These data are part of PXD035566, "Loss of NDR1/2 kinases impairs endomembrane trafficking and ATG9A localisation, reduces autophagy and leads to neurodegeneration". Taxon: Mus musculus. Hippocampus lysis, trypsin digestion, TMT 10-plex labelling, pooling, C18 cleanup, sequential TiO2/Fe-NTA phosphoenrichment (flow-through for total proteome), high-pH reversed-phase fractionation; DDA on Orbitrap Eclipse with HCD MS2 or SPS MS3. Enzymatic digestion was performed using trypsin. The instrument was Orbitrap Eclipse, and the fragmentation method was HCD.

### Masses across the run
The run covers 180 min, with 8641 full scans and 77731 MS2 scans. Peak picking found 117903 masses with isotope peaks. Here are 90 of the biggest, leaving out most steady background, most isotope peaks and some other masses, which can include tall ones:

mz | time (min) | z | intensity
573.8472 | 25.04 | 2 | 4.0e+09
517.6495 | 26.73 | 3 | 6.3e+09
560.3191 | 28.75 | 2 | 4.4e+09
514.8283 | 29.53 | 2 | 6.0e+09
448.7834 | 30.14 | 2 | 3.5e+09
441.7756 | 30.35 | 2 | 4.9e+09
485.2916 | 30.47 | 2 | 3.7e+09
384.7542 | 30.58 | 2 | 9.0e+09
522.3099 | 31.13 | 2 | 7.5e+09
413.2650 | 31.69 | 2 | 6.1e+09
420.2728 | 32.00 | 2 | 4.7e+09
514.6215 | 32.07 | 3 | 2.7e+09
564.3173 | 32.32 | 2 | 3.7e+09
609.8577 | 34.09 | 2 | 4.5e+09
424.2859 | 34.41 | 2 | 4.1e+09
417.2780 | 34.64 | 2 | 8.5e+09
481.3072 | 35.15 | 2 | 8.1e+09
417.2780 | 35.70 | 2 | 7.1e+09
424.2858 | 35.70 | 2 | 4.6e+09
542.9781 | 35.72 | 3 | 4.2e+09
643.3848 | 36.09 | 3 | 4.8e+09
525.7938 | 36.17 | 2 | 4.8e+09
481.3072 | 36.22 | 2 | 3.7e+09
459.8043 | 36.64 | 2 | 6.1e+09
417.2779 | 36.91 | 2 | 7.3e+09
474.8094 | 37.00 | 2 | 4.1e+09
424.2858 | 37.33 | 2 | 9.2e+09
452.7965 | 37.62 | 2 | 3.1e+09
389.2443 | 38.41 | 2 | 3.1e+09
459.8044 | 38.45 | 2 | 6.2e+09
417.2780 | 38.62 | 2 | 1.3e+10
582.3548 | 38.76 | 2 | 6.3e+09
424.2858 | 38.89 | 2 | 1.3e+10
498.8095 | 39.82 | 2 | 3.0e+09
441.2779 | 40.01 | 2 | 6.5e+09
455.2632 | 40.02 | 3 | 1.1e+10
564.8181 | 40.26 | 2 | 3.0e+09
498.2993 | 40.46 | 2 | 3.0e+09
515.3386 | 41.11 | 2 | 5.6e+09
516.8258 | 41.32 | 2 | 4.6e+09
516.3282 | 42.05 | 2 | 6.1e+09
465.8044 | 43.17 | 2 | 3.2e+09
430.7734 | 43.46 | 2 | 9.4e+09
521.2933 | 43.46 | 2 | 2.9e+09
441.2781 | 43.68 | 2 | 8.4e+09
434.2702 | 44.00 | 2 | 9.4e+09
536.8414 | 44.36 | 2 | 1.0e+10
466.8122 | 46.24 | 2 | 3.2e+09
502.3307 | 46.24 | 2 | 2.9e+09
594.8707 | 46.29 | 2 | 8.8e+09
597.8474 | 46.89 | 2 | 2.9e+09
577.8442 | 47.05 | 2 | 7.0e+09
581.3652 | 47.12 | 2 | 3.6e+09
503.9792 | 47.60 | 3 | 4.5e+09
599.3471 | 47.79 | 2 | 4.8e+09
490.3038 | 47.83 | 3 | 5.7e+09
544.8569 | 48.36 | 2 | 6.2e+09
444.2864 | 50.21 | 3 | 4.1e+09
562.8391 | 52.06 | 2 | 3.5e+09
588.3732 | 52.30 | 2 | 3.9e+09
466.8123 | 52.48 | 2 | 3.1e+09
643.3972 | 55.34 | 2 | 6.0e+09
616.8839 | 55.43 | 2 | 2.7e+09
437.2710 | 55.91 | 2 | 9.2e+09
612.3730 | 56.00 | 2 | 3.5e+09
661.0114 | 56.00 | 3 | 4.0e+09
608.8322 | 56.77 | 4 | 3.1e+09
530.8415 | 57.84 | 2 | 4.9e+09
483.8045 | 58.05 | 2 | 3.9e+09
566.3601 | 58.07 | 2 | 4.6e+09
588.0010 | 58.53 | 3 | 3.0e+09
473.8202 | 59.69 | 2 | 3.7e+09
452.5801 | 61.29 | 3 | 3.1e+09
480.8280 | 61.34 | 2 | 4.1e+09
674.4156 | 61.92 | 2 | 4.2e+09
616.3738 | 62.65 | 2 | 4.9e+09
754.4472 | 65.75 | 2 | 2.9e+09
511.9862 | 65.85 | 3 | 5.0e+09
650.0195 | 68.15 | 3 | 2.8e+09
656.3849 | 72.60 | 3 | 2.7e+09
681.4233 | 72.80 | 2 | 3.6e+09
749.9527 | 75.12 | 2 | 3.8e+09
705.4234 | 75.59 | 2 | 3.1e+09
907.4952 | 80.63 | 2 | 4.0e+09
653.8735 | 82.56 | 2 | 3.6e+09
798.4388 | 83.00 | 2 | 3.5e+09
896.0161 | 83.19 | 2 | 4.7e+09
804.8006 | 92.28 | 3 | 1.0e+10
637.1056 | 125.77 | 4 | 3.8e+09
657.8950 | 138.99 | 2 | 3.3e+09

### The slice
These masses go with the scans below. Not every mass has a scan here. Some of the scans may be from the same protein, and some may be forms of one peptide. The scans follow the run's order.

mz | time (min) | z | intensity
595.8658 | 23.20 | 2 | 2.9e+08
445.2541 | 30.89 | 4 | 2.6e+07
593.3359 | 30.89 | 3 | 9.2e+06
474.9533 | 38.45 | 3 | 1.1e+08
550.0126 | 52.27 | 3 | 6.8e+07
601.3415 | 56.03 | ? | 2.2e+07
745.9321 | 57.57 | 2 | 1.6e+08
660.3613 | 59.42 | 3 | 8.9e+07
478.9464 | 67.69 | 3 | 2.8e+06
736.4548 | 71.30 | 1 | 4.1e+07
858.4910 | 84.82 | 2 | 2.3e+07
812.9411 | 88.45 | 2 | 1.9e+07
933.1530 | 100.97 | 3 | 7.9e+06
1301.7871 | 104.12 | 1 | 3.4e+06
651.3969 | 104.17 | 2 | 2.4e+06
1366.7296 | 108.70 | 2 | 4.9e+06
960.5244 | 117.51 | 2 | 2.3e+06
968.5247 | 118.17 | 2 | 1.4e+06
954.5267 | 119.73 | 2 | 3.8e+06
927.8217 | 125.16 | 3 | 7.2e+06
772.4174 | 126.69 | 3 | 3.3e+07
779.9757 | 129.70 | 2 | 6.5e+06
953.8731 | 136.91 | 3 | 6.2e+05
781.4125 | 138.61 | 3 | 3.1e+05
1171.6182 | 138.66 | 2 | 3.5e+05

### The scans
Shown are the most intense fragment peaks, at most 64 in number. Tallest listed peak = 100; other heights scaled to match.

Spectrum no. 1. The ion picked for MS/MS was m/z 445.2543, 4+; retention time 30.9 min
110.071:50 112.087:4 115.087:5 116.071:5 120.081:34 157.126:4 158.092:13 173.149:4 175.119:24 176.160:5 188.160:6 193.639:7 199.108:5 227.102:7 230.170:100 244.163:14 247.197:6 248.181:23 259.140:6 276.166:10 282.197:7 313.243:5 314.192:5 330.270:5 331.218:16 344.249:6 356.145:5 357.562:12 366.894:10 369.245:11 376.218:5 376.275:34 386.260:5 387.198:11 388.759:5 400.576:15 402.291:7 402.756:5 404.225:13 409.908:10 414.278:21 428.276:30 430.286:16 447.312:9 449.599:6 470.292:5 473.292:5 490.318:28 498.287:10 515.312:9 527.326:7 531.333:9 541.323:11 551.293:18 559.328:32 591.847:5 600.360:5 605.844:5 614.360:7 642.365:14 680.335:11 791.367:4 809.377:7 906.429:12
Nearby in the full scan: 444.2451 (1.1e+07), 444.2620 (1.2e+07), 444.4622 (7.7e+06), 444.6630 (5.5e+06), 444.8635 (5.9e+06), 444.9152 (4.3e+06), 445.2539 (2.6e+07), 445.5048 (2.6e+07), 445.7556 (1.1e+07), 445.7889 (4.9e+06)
Match: [+229.1629]-REK[+229.1629]PEEFQTR, 0.99
From: Catenin alpha-2 (Ctnna2, Q61301)
Matched peaks:
* 175.119 = y1
* 276.166 = y2
* 404.225 = y3
* 551.293 = y4
* 680.335 = y5
* 809.377 = y6
* 906.429 = y7
* 193.639 = b1²⁺
* 515.312 = b2
* 366.894 = b5³⁺
* 614.360 = b6²⁺
* 409.908 = b6³⁺
* 158.092 = y1-NH3
* 259.140 = y2-NH3
* 387.198 = y3-NH3
* 791.367 = y6-H2O
* 498.287 = b2-NH3
* 428.276 = b3-NH3²⁺
* 541.323 = b5-NH3²⁺
* 605.844 = b6-NH3²⁺
* 356.145 = int(PEE)
* 112.087 = imm R-NH3
* 120.081 = imm F
* 230.170 = intact tag

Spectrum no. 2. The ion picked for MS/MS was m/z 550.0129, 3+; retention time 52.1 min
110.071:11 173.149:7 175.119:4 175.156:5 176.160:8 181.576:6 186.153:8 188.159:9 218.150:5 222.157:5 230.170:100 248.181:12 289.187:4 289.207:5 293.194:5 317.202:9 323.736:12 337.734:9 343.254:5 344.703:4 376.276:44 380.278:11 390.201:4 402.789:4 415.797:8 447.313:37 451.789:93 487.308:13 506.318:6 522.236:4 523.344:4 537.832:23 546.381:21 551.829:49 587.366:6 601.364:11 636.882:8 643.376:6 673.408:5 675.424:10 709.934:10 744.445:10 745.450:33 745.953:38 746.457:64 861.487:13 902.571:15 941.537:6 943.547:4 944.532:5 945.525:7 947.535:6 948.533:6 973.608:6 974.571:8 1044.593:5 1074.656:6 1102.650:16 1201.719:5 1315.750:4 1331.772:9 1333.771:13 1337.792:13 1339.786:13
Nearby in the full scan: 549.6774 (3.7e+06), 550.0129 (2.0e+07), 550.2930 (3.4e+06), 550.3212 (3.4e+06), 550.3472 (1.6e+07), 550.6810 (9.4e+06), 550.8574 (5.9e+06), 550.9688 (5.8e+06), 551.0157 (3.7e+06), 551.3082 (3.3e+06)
Match: [+229.1629]-SK[+229.1629]LDAEVAK[+229.1629], 0.99
From: Catenin alpha-2 (Ctnna2, Q61301)
Matched peaks:
* 376.276 = y1
* 447.313 = y2
* 546.381 = y3
* 675.424 = y4
* 746.457 = y5
* 861.487 = y6
* 974.571 = y7
* 317.202 = b1
* 337.734 = b2²⁺
* 902.571 = b4
* 451.789 = b4²⁺
* 973.608 = b5
* 487.308 = b5²⁺
* 1102.650 = b6
* 551.829 = b6²⁺
* 1201.719 = b7
* 601.364 = b7²⁺
* 636.882 = b8²⁺
* 289.207 = a1
* 1074.656 = a6
* 230.170 = intact tag

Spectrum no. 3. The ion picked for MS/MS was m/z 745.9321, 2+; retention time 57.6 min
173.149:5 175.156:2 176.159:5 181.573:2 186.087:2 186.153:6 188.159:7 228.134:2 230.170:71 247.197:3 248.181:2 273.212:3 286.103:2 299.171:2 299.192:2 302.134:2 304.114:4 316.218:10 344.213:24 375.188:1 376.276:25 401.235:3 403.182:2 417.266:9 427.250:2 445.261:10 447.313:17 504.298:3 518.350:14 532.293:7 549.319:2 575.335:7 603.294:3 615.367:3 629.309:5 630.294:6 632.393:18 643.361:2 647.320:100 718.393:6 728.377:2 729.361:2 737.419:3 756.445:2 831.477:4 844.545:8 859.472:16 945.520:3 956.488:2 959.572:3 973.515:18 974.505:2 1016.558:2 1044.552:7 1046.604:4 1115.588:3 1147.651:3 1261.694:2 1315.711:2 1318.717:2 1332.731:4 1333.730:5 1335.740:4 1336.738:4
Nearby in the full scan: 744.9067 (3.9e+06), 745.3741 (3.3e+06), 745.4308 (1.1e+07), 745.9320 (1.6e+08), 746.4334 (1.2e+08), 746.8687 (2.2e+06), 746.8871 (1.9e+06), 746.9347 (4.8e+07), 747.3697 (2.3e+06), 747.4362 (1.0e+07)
Match: [+229.1629]-NTSDVINAAK[+229.1629], 0.99
From: Catenin alpha-2 (Ctnna2, Q61301)
Matched peaks:
* 376.276 = y1
* 447.313 = y2
* 518.350 = y3
* 632.393 = y4
* 844.545 = y6
* 959.572 = y7
* 1046.604 = y8
* 1147.651 = y9
* 344.213 = b1
* 445.261 = b2
* 532.293 = b3
* 647.320 = b4
* 859.472 = b6
* 973.515 = b7
* 1044.552 = b8
* 1115.588 = b9
* 615.367 = y4-NH3
* 427.250 = b2-H2O
* 629.309 = b4-H2O
* 630.294 = b4-NH3
* 728.377 = b5-H2O
* 729.361 = b5-NH3
* 956.488 = b7-NH3
* 316.218 = a1
* 417.266 = a2
* 504.298 = a3
* 831.477 = a6
* 945.520 = a7
* 1016.558 = a8
* 737.419 = precursor-NH3²⁺
* 186.087 = int(NA)
* 228.134 = int(IN)
* 286.103 = int(TSD-H2O)
* 299.171 = int(INA)
* 302.134 = int(SDV)
* 304.114 = int(TSD)
* 403.182 = int(TSDV)
* 230.170 = intact tag

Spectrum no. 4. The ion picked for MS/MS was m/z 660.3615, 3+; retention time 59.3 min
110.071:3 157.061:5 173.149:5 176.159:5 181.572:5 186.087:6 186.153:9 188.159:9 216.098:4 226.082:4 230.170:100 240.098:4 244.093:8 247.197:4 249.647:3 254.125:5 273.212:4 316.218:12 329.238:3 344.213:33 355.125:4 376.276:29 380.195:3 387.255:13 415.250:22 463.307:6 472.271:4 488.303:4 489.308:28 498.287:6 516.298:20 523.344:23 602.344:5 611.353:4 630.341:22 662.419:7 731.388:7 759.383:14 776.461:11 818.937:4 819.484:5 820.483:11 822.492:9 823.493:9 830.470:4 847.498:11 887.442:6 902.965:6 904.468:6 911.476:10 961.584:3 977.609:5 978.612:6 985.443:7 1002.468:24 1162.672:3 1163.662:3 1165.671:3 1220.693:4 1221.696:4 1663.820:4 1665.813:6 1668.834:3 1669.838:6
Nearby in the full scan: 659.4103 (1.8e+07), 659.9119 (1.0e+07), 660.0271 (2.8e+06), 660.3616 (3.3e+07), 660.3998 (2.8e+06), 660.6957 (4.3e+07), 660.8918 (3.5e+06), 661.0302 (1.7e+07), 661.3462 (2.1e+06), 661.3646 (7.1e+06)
Match: [+229.1629]-NATNEQDLANRFK[+229.1629], 0.99
From: Catenin alpha-2 (Ctnna2, Q61301)
Matched peaks:
* 376.276 = y1
* 523.344 = y2
* 977.609 = y6
* 489.308 = y6²⁺
* 1220.693 = y8
* 344.213 = b1
* 415.250 = b2
* 516.298 = b3
* 630.341 = b4
* 759.383 = b5
* 887.442 = b6
* 1002.468 = b7
* 662.419 = y3-NH3
* 776.461 = y4-NH3
* 847.498 = y5-NH3
* 602.344 = y8-NH3²⁺
* 498.287 = b3-H2O
* 985.443 = b7-NH3
* 316.218 = a1
* 387.255 = a2
* 488.303 = a3
* 731.388 = a5
* 186.087 = int(AN)
* 216.098 = int(TN)
* 226.082 = int(NE-H2O)
* 244.093 = int(NE)
* 230.170 = intact tag
* 978.612 = y6 isotope
* 1221.696 = y8 isotope

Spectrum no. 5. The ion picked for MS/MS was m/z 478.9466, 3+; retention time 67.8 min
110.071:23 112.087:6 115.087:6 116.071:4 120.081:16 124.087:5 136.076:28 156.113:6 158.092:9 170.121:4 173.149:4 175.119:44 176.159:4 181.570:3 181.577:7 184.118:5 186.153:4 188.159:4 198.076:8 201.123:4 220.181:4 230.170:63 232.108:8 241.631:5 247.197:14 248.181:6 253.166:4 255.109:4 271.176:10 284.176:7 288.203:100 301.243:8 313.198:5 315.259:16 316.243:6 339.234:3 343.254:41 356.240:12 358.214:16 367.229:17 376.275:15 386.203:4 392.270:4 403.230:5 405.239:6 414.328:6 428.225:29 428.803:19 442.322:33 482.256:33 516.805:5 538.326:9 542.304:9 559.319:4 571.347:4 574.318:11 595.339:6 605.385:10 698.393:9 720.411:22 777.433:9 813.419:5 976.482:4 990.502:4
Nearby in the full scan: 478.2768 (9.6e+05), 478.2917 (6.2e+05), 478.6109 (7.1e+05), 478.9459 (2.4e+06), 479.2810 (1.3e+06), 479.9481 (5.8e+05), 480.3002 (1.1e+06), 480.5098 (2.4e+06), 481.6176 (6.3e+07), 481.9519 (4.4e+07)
Match: [+229.1629]-LVYDGVRDIR, 0.99
From: Catenin alpha-2 (Ctnna2, Q61301)
Matched peaks:
* 175.119 = y1
* 288.203 = y2
* 403.230 = y3
* 358.214 = y6²⁺
* 343.254 = b1
* 442.322 = b2
* 605.385 = b3
* 720.411 = b4
* 777.433 = b5
* 516.805 = b7²⁺
* 574.318 = b8²⁺
* 158.092 = y1-NH3
* 271.176 = y2-NH3
* 386.203 = y3-NH3
* 542.304 = y4-NH3
* 698.393 = y6-NH3
* 813.419 = y7-NH3
* 976.482 = y8-NH3
* 315.259 = a1
* 414.328 = a2
* 313.198 = int(GVR)
* 428.225 = int(DGVR)
* 112.087 = imm R-NH3
* 136.076 = imm Y
* 230.170 = intact tag

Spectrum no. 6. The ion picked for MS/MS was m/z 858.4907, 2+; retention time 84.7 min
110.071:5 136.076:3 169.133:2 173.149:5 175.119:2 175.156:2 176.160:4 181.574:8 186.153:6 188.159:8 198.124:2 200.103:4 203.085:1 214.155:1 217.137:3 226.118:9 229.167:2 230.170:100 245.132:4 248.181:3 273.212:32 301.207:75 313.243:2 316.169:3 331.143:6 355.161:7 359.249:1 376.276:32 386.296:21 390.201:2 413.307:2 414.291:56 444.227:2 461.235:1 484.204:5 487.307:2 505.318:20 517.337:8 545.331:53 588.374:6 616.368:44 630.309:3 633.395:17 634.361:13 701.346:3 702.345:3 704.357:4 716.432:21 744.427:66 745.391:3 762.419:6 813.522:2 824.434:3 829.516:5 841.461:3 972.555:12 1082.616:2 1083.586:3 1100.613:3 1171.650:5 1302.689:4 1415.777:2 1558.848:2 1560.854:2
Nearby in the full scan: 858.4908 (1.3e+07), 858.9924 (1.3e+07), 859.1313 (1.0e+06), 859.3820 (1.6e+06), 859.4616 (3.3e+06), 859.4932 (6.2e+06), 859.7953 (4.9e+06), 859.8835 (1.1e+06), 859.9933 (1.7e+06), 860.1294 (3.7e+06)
Match: [+229.1629]-AIMAQLPQEEK[+229.1629], 0.99
From: Catenin alpha-2 (Ctnna2, Q61301)
Matched peaks:
* 376.276 = y1
* 505.318 = y2
* 634.361 = y3
* 762.419 = y4
* 972.555 = y6
* 1100.613 = y7
* 1171.650 = y8
* 1302.689 = y9
* 1415.777 = y10
* 301.207 = b1
* 414.291 = b2
* 545.331 = b3
* 616.368 = b4
* 744.427 = b5
* 1082.616 = b8
* 359.249 = y1-NH3
* 487.307 = y2-H2O
* 745.391 = y4-NH3
* 841.461 = y5-H2O
* 1083.586 = y7-NH3
* 273.212 = a1
* 386.296 = a2
* 517.337 = a3
* 588.374 = a4
* 716.432 = a5
* 198.124 = int(PQ-CO)
* 200.103 = int(AQ)
* 203.085 = int(MA)
* 217.137 = int(IM-CO)
* 226.118 = int(PQ)
* 245.132 = int(IM)
* 316.169 = int(IMA)
* 331.143 = int(MAQ)
* 355.161 = int(PQE)
* 444.227 = int(IMAQ)
* 484.204 = int(PQEE)
* 230.170 = intact tag

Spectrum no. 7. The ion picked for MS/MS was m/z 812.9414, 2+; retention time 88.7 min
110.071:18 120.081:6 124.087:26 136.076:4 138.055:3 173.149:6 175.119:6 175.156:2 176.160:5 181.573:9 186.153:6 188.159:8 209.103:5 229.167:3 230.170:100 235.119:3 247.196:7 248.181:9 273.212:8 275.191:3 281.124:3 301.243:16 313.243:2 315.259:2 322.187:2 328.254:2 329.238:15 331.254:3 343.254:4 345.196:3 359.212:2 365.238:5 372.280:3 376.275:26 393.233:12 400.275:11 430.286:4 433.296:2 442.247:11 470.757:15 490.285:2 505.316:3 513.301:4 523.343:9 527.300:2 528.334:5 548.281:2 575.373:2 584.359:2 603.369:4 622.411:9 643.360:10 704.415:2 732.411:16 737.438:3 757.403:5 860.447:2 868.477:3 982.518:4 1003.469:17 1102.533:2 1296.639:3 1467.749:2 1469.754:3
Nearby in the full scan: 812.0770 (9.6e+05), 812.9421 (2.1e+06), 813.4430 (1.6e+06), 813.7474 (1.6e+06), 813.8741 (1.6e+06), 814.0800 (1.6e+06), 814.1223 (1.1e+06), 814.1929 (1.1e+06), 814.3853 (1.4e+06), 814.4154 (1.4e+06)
Match: [+229.1629]-VAQDNMDVFK[+229.1629], 0.99
From: Catenin alpha-2 (Ctnna2, Q61301)
Matched peaks:
* 376.275 = y1
* 523.343 = y2
* 622.411 = y3
* 737.438 = y4
* 868.477 = y5
* 982.518 = y6
* 1296.639 = y9
* 329.238 = b1
* 400.275 = b2
* 528.334 = b3
* 643.360 = b4
* 757.403 = b5
* 1003.469 = b7
* 1102.533 = b8
* 301.243 = a1
* 372.280 = a2
* 120.081 = imm F
* 230.170 = intact tag

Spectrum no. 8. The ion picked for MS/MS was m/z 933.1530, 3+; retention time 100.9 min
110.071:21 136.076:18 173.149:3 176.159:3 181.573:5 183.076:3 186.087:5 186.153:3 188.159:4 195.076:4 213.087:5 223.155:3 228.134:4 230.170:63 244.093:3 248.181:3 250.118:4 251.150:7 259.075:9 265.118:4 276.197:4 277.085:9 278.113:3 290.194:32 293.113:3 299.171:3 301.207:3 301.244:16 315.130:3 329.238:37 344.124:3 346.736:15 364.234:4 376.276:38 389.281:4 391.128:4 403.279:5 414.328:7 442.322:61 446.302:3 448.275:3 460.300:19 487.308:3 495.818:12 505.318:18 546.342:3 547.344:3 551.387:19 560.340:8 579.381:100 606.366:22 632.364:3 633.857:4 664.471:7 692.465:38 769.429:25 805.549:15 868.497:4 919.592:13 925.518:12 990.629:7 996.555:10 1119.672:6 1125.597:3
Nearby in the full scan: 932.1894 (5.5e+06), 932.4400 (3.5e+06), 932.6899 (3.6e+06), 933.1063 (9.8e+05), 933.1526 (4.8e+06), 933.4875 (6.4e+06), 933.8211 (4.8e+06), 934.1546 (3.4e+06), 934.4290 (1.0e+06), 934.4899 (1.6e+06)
Match: [+229.1629]-VIHIINAEM[+15.9949]ENYEAGVYTEK[+229.1629], 0.99
From: Catenin alpha-2 (Ctnna2, Q61301)
Matched peaks:
* 376.276 = y1
* 505.318 = y2
* 606.366 = y3
* 769.429 = y4
* 868.497 = y5
* 925.518 = y6
* 996.555 = y7
* 1125.597 = y8
* 329.238 = b1
* 442.322 = b2
* 579.381 = b3
* 290.194 = b3²⁺
* 692.465 = b4
* 346.736 = b4²⁺
* 805.549 = b5
* 403.279 = b5²⁺
* 919.592 = b6
* 460.300 = b6²⁺
* 990.629 = b7
* 495.818 = b7²⁺
* 1119.672 = b8
* 560.340 = b8²⁺
* 633.857 = b9²⁺
* 487.308 = y2-H2O
* 301.244 = a1
* 414.328 = a2
* 551.387 = a3
* 664.471 = a4
* 186.087 = int(NA)
* 223.155 = int(IH-CO)
* 228.134 = int(IN)
* 244.093 = int(EN)
* 250.118 = int(NY-CO)
* 251.150 = int(IH)
* 259.075 = int(EM[+15.9949]-H2O)
* 265.118 = int(YT)
* 277.085 = int(EM[+15.9949])
* 278.113 = int(NY)
* 293.113 = int(YE)
* 299.171 = int(INA)
* 315.130 = int(NAE)
* 364.234 = int(IHI)
* 391.128 = int(M[+15.9949]EN)
* 110.071 = imm H
* 136.076 = imm Y
* 230.170 = intact tag

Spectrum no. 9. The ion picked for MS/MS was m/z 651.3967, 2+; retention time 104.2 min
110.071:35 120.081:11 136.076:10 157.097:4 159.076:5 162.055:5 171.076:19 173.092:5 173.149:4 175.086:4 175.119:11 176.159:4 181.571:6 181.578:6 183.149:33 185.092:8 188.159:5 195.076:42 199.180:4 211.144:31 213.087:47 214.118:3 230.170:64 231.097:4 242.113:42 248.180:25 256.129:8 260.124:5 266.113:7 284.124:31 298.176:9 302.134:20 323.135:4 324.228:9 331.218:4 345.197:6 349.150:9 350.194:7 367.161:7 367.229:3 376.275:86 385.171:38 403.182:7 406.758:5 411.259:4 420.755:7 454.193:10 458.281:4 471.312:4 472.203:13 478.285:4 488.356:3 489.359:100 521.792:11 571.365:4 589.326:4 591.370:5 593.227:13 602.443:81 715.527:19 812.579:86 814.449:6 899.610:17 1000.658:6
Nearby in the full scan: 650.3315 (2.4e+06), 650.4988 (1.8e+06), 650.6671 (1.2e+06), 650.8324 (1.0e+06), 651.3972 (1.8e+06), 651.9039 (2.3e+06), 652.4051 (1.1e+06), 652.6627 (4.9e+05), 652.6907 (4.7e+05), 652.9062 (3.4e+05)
Match: [+42.0106]-TSATSPIILK[+229.1629], 0.99
From: Catenin alpha-2 (Ctnna2, Q61301)
Matched peaks:
* 376.275 = y1
* 489.359 = y2
* 602.443 = y3
* 715.527 = y4
* 812.579 = y5
* 899.610 = y6
* 1000.658 = y7
* 231.097 = b2
* 302.134 = b3
* 403.182 = b4
* 213.087 = b2-H2O
* 284.124 = b3-H2O
* 385.171 = b4-H2O
* 472.203 = b5-H2O
* 157.097 = int(SP-CO)
* 159.076 = int(SA)
* 173.092 = int(AT)
* 183.149 = int(PI-CO)
* 185.092 = int(SP)
* 211.144 = int(PI)
* 242.113 = int(SAT-H2O)
* 260.124 = int(SAT)
* 298.176 = int(SPI)
* 324.228 = int(PII)
* 411.259 = int(SPII)
* 230.170 = intact tag

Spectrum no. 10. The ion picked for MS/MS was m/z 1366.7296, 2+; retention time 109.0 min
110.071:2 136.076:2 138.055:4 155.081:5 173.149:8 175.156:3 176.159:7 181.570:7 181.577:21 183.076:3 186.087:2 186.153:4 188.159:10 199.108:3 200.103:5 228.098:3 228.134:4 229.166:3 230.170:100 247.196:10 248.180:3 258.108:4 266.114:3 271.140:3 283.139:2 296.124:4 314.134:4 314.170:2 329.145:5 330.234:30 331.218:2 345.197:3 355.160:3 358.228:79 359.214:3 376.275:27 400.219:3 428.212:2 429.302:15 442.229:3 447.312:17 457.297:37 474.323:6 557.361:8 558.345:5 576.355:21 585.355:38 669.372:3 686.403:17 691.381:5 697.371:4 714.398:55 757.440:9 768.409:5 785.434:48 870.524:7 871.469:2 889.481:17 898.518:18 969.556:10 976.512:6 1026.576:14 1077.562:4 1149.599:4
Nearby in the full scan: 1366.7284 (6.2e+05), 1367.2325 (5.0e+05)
Match: [+229.1629]-QVQEAIAGISSAAQATSPTDEAK[+229.1629] as its M+1 isotope, 0.99
From: Catenin alpha-2 (Ctnna2, Q61301)
Matched peaks:
* 376.275 = y1
* 447.312 = y2
* 576.355 = y3
* 691.381 = y4
* 889.481 = y6
* 976.512 = y7
* 1077.562 = y8
* 358.228 = b1
* 457.297 = b2
* 585.355 = b3
* 714.398 = b4
* 785.434 = b5
* 898.518 = b6
* 969.556 = b7
* 1026.576 = b8
* 558.345 = y3-H2O
* 871.469 = y6-H2O
* 697.371 = b4-NH3
* 768.409 = b5-NH3
* 330.234 = a1
* 429.302 = a2
* 557.361 = a3
* 686.403 = a4
* 757.440 = a5
* 870.524 = a6
* 199.108 = int(PT)
* 200.103 = int(AQ)
* 228.134 = int(VQ)
* 258.108 = int(QE)
* 271.140 = int(AAQ)
* 296.124 = int(PTD-H2O)
* 314.134 = int(PTD)
* 314.170 = int(EAI)
* 329.145 = int(QEA)
* 428.212 = int(VQEA)
* 442.229 = int(QEAI)
* 230.170 = intact tag

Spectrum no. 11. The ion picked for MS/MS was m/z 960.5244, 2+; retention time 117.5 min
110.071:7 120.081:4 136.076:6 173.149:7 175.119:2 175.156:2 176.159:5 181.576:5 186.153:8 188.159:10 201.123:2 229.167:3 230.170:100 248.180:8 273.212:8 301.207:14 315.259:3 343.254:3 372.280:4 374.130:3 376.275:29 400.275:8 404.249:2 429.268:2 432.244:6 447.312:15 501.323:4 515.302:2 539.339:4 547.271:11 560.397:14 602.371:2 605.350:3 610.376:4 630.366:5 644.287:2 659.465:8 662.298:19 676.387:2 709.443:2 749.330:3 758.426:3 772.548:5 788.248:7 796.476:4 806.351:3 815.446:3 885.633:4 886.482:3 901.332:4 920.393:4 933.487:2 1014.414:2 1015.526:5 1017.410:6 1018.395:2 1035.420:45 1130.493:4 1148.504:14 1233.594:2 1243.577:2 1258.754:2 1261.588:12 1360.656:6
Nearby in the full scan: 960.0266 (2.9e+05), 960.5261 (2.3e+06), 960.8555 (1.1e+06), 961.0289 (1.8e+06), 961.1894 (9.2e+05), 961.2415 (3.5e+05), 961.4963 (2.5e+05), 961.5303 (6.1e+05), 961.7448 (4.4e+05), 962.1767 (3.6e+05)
Match: [+229.1629]-W[+15.9949]DDSGNDIIVLAK[+229.1629], 0.90
From: Catenin alpha-2 (Ctnna2, Q61301) (or a close relative)
Matched peaks:
* 376.275 = y1
* 447.312 = y2
* 560.397 = y3
* 659.465 = y4
* 772.548 = y5
* 885.633 = y6
* 1258.754 = y10
* 432.244 = b1
* 547.271 = b2
* 662.298 = b3
* 749.330 = b4
* 806.351 = b5
* 920.393 = b6
* 1035.420 = b7
* 1148.504 = b8
* 1261.588 = b9
* 1360.656 = b10
* 644.287 = b3-H2O
* 1017.410 = b7-H2O
* 1018.395 = b7-NH3
* 1130.493 = b8-H2O
* 1243.577 = b9-H2O
* 404.249 = a1
* 1233.594 = a9
* 374.130 = int(DSGN)
* 230.170 = intact tag

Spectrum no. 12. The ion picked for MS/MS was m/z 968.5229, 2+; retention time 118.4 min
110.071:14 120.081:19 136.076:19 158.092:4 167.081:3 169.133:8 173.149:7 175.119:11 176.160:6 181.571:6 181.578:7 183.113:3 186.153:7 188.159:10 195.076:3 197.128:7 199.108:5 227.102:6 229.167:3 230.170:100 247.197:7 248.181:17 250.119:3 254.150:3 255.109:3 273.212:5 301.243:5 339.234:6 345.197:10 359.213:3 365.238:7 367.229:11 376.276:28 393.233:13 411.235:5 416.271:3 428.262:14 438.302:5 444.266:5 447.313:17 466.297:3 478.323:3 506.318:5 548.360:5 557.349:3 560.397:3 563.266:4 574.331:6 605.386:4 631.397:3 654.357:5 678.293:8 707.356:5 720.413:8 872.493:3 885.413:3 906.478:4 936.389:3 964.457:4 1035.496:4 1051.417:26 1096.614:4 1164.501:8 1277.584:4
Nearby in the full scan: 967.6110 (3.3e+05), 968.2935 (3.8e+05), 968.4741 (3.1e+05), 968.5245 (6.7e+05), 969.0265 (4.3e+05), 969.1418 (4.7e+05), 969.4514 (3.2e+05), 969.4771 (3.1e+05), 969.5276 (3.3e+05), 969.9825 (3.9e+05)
Compared with scan 11, the neutral mass is about 16.00 Da heavier. Recurring here: scan 11's y1, y2 and y3. Shifted by that mass: scan 11's b2 to 563.266, b3 to 678.293, b6 to 936.389, b7 to 1051.417, b8 to 1164.501.
Match: [+229.1629]-W[+31.9898]DDSGNDIIVLAK[+229.1629], 0.85 / something else, 0.15
From: Catenin alpha-2 (Ctnna2, Q61301) (or a close relative)
Matched peaks:
* 376.276 = y1
* 447.313 = y2
* 560.397 = y3
* 563.266 = b2
* 678.293 = b3
* 936.389 = b6
* 1051.417 = b7
* 1164.501 = b8
* 1277.584 = b9
* 230.170 = intact tag

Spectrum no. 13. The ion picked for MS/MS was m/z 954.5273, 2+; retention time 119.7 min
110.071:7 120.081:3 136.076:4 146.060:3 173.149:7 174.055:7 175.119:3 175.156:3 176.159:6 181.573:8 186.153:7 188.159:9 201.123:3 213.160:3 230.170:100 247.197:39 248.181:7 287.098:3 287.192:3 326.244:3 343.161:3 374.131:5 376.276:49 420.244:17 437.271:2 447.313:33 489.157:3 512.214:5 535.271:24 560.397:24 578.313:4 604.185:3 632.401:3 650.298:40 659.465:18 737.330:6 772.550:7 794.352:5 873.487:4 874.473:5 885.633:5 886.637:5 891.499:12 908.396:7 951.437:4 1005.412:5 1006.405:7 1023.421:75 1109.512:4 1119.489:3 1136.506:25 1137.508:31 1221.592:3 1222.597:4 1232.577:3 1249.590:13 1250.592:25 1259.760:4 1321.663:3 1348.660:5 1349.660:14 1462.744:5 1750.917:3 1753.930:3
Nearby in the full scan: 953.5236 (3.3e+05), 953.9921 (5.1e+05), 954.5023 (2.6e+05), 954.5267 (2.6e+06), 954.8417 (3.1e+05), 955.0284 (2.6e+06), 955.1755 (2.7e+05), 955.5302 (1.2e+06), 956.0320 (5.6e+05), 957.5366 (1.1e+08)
Against scan 11, this peptide measures about 11.99 Da lighter. Recurring here: that scan's y1, y2, y3, y4, y5 and y6. Moved by the same mass: that scan's b1 to 420.244, b2 to 535.271, b3 to 650.298, b4 to 737.330, b5 to 794.352.
Match: [+229.1629]-W[+3.9949]DDSGNDIIVLAK[+229.1629], 0.90
From: Catenin alpha-2 (Ctnna2, Q61301) (or a close relative)
Matched peaks:
* 376.276 = y1
* 447.313 = y2
* 560.397 = y3
* 659.465 = y4
* 772.550 = y5
* 885.633 = y6
* 420.244 = b1
* 535.271 = b2
* 650.298 = b3
* 737.330 = b4
* 794.352 = b5
* 908.396 = b6
* 1023.421 = b7
* 1136.506 = b8
* 1249.590 = b9
* 1348.660 = b10
* 1005.412 = b7-H2O
* 1119.489 = b8-NH3
* 1221.592 = a9
* 213.160 = int(IV)
* 287.098 = int(GND)
* 326.244 = int(IIV)
* 343.161 = int(NDI)
* 374.131 = int(DSGN)
* 230.170 = intact tag
* 886.637 = y6 isotope
* 1137.508 = b8 isotope

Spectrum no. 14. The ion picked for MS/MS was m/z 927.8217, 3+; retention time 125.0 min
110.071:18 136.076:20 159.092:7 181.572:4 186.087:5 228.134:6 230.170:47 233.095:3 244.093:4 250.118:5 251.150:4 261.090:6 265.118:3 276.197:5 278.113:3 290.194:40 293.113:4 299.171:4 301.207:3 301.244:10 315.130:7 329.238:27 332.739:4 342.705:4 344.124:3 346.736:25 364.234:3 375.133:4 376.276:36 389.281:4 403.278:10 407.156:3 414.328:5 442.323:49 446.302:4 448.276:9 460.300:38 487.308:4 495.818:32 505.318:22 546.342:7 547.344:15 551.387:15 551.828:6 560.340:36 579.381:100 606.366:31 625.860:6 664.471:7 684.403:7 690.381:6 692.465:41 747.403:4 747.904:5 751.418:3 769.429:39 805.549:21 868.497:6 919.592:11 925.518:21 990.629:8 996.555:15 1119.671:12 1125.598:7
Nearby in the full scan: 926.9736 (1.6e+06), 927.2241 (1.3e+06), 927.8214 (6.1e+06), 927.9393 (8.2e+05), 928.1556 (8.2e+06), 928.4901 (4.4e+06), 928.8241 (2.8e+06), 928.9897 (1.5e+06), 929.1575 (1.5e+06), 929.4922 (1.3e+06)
Relative to scan 8, the neutral mass is about 15.99 Da lighter. The peaks in common include scan 8's y1, y2, y3, y4, y5, y6, y7 and y8. Moved by the same mass, divided by the ion's charge: scan 8's b9²⁺ to 625.860.
Match: [+229.1629]-VIHIINAEMENYEAGVYTEK[+229.1629], 0.99
From: Catenin alpha-2 (Ctnna2, Q61301)
Matched peaks:
* 376.276 = y1
* 505.318 = y2
* 606.366 = y3
* 769.429 = y4
* 868.497 = y5
* 925.518 = y6
* 996.555 = y7
* 1125.598 = y8
* 329.238 = b1
* 442.323 = b2
* 579.381 = b3
* 290.194 = b3²⁺
* 692.465 = b4
* 346.736 = b4²⁺
* 805.549 = b5
* 403.278 = b5²⁺
* 919.592 = b6
* 460.300 = b6²⁺
* 990.629 = b7
* 495.818 = b7²⁺
* 1119.671 = b8
* 560.340 = b8²⁺
* 625.860 = b9²⁺
* 690.381 = b10²⁺
* 747.403 = b11²⁺
* 487.308 = y2-H2O
* 751.418 = y4-H2O
* 551.828 = b8-NH3²⁺
* 301.244 = a1
* 414.328 = a2
* 551.387 = a3
* 664.471 = a4
* 186.087 = int(NA)
* 228.134 = int(IN)
* 233.095 = int(EM-CO)
* 244.093 = int(EN)
* 250.118 = int(NY-CO)
* 251.150 = int(IH)
* 261.090 = int(EM)
* 265.118 = int(YT)
* 278.113 = int(NY)
* 293.113 = int(YE)
* 299.171 = int(INA)
* 315.130 = int(NAE)
* 364.234 = int(IHI)
* 375.133 = int(MEN)
* 407.156 = int(ENY)
* 110.071 = imm H
* 136.076 = imm Y
* 230.170 = intact tag
* 747.904 = b11²⁺ isotope

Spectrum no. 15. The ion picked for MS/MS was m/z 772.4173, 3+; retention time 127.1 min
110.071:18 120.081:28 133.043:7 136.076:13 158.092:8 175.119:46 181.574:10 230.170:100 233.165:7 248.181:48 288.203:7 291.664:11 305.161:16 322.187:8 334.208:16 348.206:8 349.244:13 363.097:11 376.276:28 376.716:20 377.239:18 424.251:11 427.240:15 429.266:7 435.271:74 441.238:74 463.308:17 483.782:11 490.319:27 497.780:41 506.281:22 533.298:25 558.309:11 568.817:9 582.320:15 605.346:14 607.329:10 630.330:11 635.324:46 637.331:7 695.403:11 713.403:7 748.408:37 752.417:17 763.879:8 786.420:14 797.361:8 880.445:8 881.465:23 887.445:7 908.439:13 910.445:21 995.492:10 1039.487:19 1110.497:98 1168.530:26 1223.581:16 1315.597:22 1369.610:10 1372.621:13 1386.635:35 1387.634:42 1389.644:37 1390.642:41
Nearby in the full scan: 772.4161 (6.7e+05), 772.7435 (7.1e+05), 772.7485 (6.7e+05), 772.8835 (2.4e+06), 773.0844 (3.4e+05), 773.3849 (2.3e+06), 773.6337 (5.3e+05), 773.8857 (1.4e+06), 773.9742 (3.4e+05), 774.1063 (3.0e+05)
Match: [+229.1629]-GHTGIGELAAALNEFDNK[+229.1629], 0.98
From: Catenin alpha-2 (Ctnna2, Q61301)
Matched peaks:
* 376.276 = y1
* 490.319 = y2
* 605.346 = y3
* 995.492 = y6
* 424.251 = b2
* 582.320 = b4
* 291.664 = b4²⁺
* 695.403 = b5
* 348.206 = b5²⁺
* 376.716 = b6²⁺
* 881.465 = b7
* 441.238 = b7²⁺
* 497.780 = b8²⁺
* 533.298 = b9²⁺
* 568.817 = b10²⁺
* 110.071 = imm H
* 120.081 = imm F
* 230.170 = intact tag
Looks chimeric with: [+229.1629]-FEELC[+57.0215]SDLFR, charge 2, m/z 772.88; its peaks: y1 175.119, y2 322.187, y3 435.271, b2 506.281, b3 635.324, y5 637.331, b4 748.408, y6 797.361, b5 908.439, y7 910.445, y8 1039.487, b7 1110.497, y9 1168.530, b8 1223.581

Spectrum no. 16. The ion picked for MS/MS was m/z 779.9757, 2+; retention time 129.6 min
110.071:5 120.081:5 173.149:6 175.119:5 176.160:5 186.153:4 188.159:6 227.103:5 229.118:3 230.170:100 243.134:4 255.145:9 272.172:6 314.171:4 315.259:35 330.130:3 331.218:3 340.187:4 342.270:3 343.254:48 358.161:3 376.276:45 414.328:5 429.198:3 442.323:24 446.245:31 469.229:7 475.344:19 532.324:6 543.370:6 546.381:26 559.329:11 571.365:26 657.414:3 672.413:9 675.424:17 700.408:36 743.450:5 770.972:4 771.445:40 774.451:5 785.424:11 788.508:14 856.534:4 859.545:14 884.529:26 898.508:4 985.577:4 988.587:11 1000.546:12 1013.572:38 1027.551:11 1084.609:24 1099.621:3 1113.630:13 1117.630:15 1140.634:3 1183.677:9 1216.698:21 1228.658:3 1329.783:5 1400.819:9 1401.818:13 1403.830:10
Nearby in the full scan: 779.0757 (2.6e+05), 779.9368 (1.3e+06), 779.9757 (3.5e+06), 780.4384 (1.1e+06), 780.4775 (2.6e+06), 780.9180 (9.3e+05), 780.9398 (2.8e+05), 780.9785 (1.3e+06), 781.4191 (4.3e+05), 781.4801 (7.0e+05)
Match: [+229.1629]-IVEEALEAVK[+229.1629], 0.99
From: Catenin alpha-2 (Ctnna2, Q61301)
Matched peaks:
* 376.276 = y1
* 475.344 = y2
* 546.381 = y3
* 675.424 = y4
* 788.508 = y5
* 859.545 = y6
* 988.587 = y7
* 1117.630 = y8
* 1216.698 = y9
* 343.254 = b1
* 442.323 = b2
* 571.365 = b3
* 700.408 = b4
* 771.445 = b5
* 884.529 = b6
* 1013.572 = b7
* 1084.609 = b8
* 1183.677 = b9
* 657.414 = y4-H2O
* 1099.621 = y8-H2O
* 315.259 = a1
* 414.328 = a2
* 543.370 = a3
* 672.413 = a4
* 743.450 = a5
* 856.534 = a6
* 985.577 = a7
* 770.972 = precursor-H2O²⁺
* 229.118 = int(VE)
* 243.134 = int(LE)
* 314.171 = int(EAL)
* 330.130 = int(EEA)
* 358.161 = int(VEE)
* 429.198 = int(VEEA)
* 230.170 = intact tag

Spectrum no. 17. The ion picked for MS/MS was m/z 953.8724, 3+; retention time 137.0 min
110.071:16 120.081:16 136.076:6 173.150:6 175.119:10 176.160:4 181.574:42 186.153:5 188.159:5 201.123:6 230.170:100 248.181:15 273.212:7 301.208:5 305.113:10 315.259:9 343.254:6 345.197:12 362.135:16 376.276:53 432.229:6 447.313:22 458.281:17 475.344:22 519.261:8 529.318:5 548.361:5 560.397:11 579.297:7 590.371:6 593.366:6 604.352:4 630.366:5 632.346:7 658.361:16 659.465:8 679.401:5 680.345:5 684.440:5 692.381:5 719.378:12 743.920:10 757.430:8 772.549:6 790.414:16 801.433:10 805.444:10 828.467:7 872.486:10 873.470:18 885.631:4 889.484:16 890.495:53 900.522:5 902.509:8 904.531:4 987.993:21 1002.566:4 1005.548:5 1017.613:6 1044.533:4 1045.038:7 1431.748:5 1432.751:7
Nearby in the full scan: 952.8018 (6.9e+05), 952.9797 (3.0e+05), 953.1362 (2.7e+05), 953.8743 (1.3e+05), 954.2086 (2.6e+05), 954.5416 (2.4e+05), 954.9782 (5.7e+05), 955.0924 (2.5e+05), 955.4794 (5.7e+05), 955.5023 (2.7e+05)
Compared with scan 12, this peptide measures about 923.56 Da heavier. Recurring here: that scan's y1, y2 and y3.
Match: [+229.1629]-LDAEVAK[+229.1629]WDDSGNDIIVLAK[+229.1629], 0.99
From: Catenin alpha-2 (Ctnna2, Q61301)
Matched peaks:
* 376.276 = y1
* 447.313 = y2
* 560.397 = y3
* 659.465 = y4
* 772.549 = y5
* 885.631 = y6
* 343.254 = b1
* 458.281 = b2
* 529.318 = b3
* 658.361 = b4
* 757.430 = b5
* 828.467 = b6
* 593.366 = b7²⁺
* 743.920 = b9²⁺
* 801.433 = b10²⁺
* 987.993 = b14²⁺
* 1044.533 = b15²⁺
* 315.259 = a1
* 630.366 = a4
* 230.170 = intact tag
* 1045.038 = b15²⁺ isotope
Looks chimeric with: [+229.1629]-DSSLSAVLNSIDVK[+229.1629], charge 2, m/z 953.55; its peaks: b2 432.229, y2 475.344, b3 519.261, y3 590.371, b4 632.346, b5 719.378, b6 790.414, b7 889.484, y6 904.531, b8 1002.566, y7 1017.613, b12 1431.748

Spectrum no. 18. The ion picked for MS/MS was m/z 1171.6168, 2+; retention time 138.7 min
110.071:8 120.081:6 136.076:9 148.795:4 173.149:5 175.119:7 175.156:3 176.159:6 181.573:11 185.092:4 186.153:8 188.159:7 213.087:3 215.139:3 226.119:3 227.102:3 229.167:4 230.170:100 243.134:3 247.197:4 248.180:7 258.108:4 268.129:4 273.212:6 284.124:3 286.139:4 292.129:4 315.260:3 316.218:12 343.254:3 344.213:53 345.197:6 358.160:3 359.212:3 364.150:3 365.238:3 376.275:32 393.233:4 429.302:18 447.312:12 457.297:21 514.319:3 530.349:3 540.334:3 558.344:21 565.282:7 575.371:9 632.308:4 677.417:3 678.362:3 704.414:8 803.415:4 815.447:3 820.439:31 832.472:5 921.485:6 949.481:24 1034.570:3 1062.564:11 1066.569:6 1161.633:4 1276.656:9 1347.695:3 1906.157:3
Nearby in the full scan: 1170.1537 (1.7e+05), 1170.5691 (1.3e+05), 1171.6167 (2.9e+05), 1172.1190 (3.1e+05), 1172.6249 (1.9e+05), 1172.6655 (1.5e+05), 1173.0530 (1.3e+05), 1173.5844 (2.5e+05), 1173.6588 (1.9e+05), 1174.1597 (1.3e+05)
Match: [+229.1629]-NITFDELVDAYQEQAK[+229.1629], 0.99
From: Methionine synthase (Mtr, A6H5Y3)
Matched peaks:
* 376.275 = y1
* 447.312 = y2
* 575.371 = y3
* 704.414 = y4
* 832.472 = y5
* 1066.569 = y7
* 344.213 = b1
* 457.297 = b2
* 558.344 = b3
* 820.439 = b5
* 949.481 = b6
* 1062.564 = b7
* 1161.633 = b8
* 1276.656 = b9
* 1347.695 = b10
* 815.447 = y5-NH3
* 540.334 = b3-H2O
* 803.415 = b5-NH3
* 316.218 = a1
* 429.302 = a2
* 530.349 = a3
* 921.485 = a6
* 1034.570 = a7
* 215.139 = int(IT)
* 243.134 = int(EL)
* 258.108 = int(QE)
* 286.139 = int(VDA)
* 292.129 = int(YQ)
* 358.160 = int(DEL)
* 364.150 = int(TFD)
* 120.081 = imm F
* 136.076 = imm Y
* 230.170 = intact tag

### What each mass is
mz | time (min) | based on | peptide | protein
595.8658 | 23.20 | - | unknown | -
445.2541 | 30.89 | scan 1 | [+229.1629]-REK[+229.1629]PEEFQTR | Ctnna2
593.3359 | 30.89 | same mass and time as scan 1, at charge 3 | [+229.1629]-REK[+229.1629]PEEFQTR | Ctnna2
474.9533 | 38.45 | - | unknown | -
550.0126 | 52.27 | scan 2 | [+229.1629]-SK[+229.1629]LDAEVAK[+229.1629] | Ctnna2
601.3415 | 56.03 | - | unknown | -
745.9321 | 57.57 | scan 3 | [+229.1629]-NTSDVINAAK[+229.1629] | Ctnna2
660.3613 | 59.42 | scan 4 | [+229.1629]-NATNEQDLANRFK[+229.1629] | Ctnna2
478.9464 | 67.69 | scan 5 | [+229.1629]-LVYDGVRDIR | Ctnna2
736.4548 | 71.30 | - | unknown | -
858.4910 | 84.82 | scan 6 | [+229.1629]-AIMAQLPQEEK[+229.1629] | Ctnna2
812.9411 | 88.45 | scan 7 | [+229.1629]-VAQDNMDVFK[+229.1629] | Ctnna2
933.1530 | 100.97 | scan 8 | [+229.1629]-VIHIINAEM[+15.9949]ENYEAGVYTEK[+229.1629] | Ctnna2
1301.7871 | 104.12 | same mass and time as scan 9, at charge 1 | [+42.0106]-TSATSPIILK[+229.1629] | Ctnna2
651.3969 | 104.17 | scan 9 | [+42.0106]-TSATSPIILK[+229.1629] | Ctnna2
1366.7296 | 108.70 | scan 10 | [+229.1629]-QVQEAIAGISSAAQATSPTDEAK[+229.1629] as its M+1 isotope | Ctnna2
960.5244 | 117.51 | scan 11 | [+229.1629]-W[+15.9949]DDSGNDIIVLAK[+229.1629] | Ctnna2 (or a close relative)
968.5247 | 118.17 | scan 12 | [+229.1629]-W[+31.9898]DDSGNDIIVLAK[+229.1629] | Ctnna2 (or a close relative)
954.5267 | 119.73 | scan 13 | [+229.1629]-W[+3.9949]DDSGNDIIVLAK[+229.1629] | Ctnna2 (or a close relative)
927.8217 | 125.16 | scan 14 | [+229.1629]-VIHIINAEMENYEAGVYTEK[+229.1629] | Ctnna2
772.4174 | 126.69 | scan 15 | [+229.1629]-GHTGIGELAAALNEFDNK[+229.1629] | Ctnna2
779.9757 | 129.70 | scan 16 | [+229.1629]-IVEEALEAVK[+229.1629] | Ctnna2
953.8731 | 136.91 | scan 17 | [+229.1629]-LDAEVAK[+229.1629]WDDSGNDIIVLAK[+229.1629] | Ctnna2
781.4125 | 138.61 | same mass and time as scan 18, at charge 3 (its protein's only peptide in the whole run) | [+229.1629]-NITFDELVDAYQEQAK[+229.1629] | Mtr (rests on one peptide)
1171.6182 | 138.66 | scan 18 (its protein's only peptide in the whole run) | [+229.1629]-NITFDELVDAYQEQAK[+229.1629] | Mtr (rests on one peptide)

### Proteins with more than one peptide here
- Scans 1, 2, 3, 4, 5, 6, 7, 8, 9, 10, 11, 12, 13, 14, 15, 16 and 17: 14 peptides of Catenin alpha-2 (Ctnna2, Q61301). These scans cover residues 2-11, 155-177, 246-286, 477-486, 550-569, 615-624, 670-680, 695-716, 737-746 and 919-928 of its 953 residues. 1 of the peptides could also come from a close relative.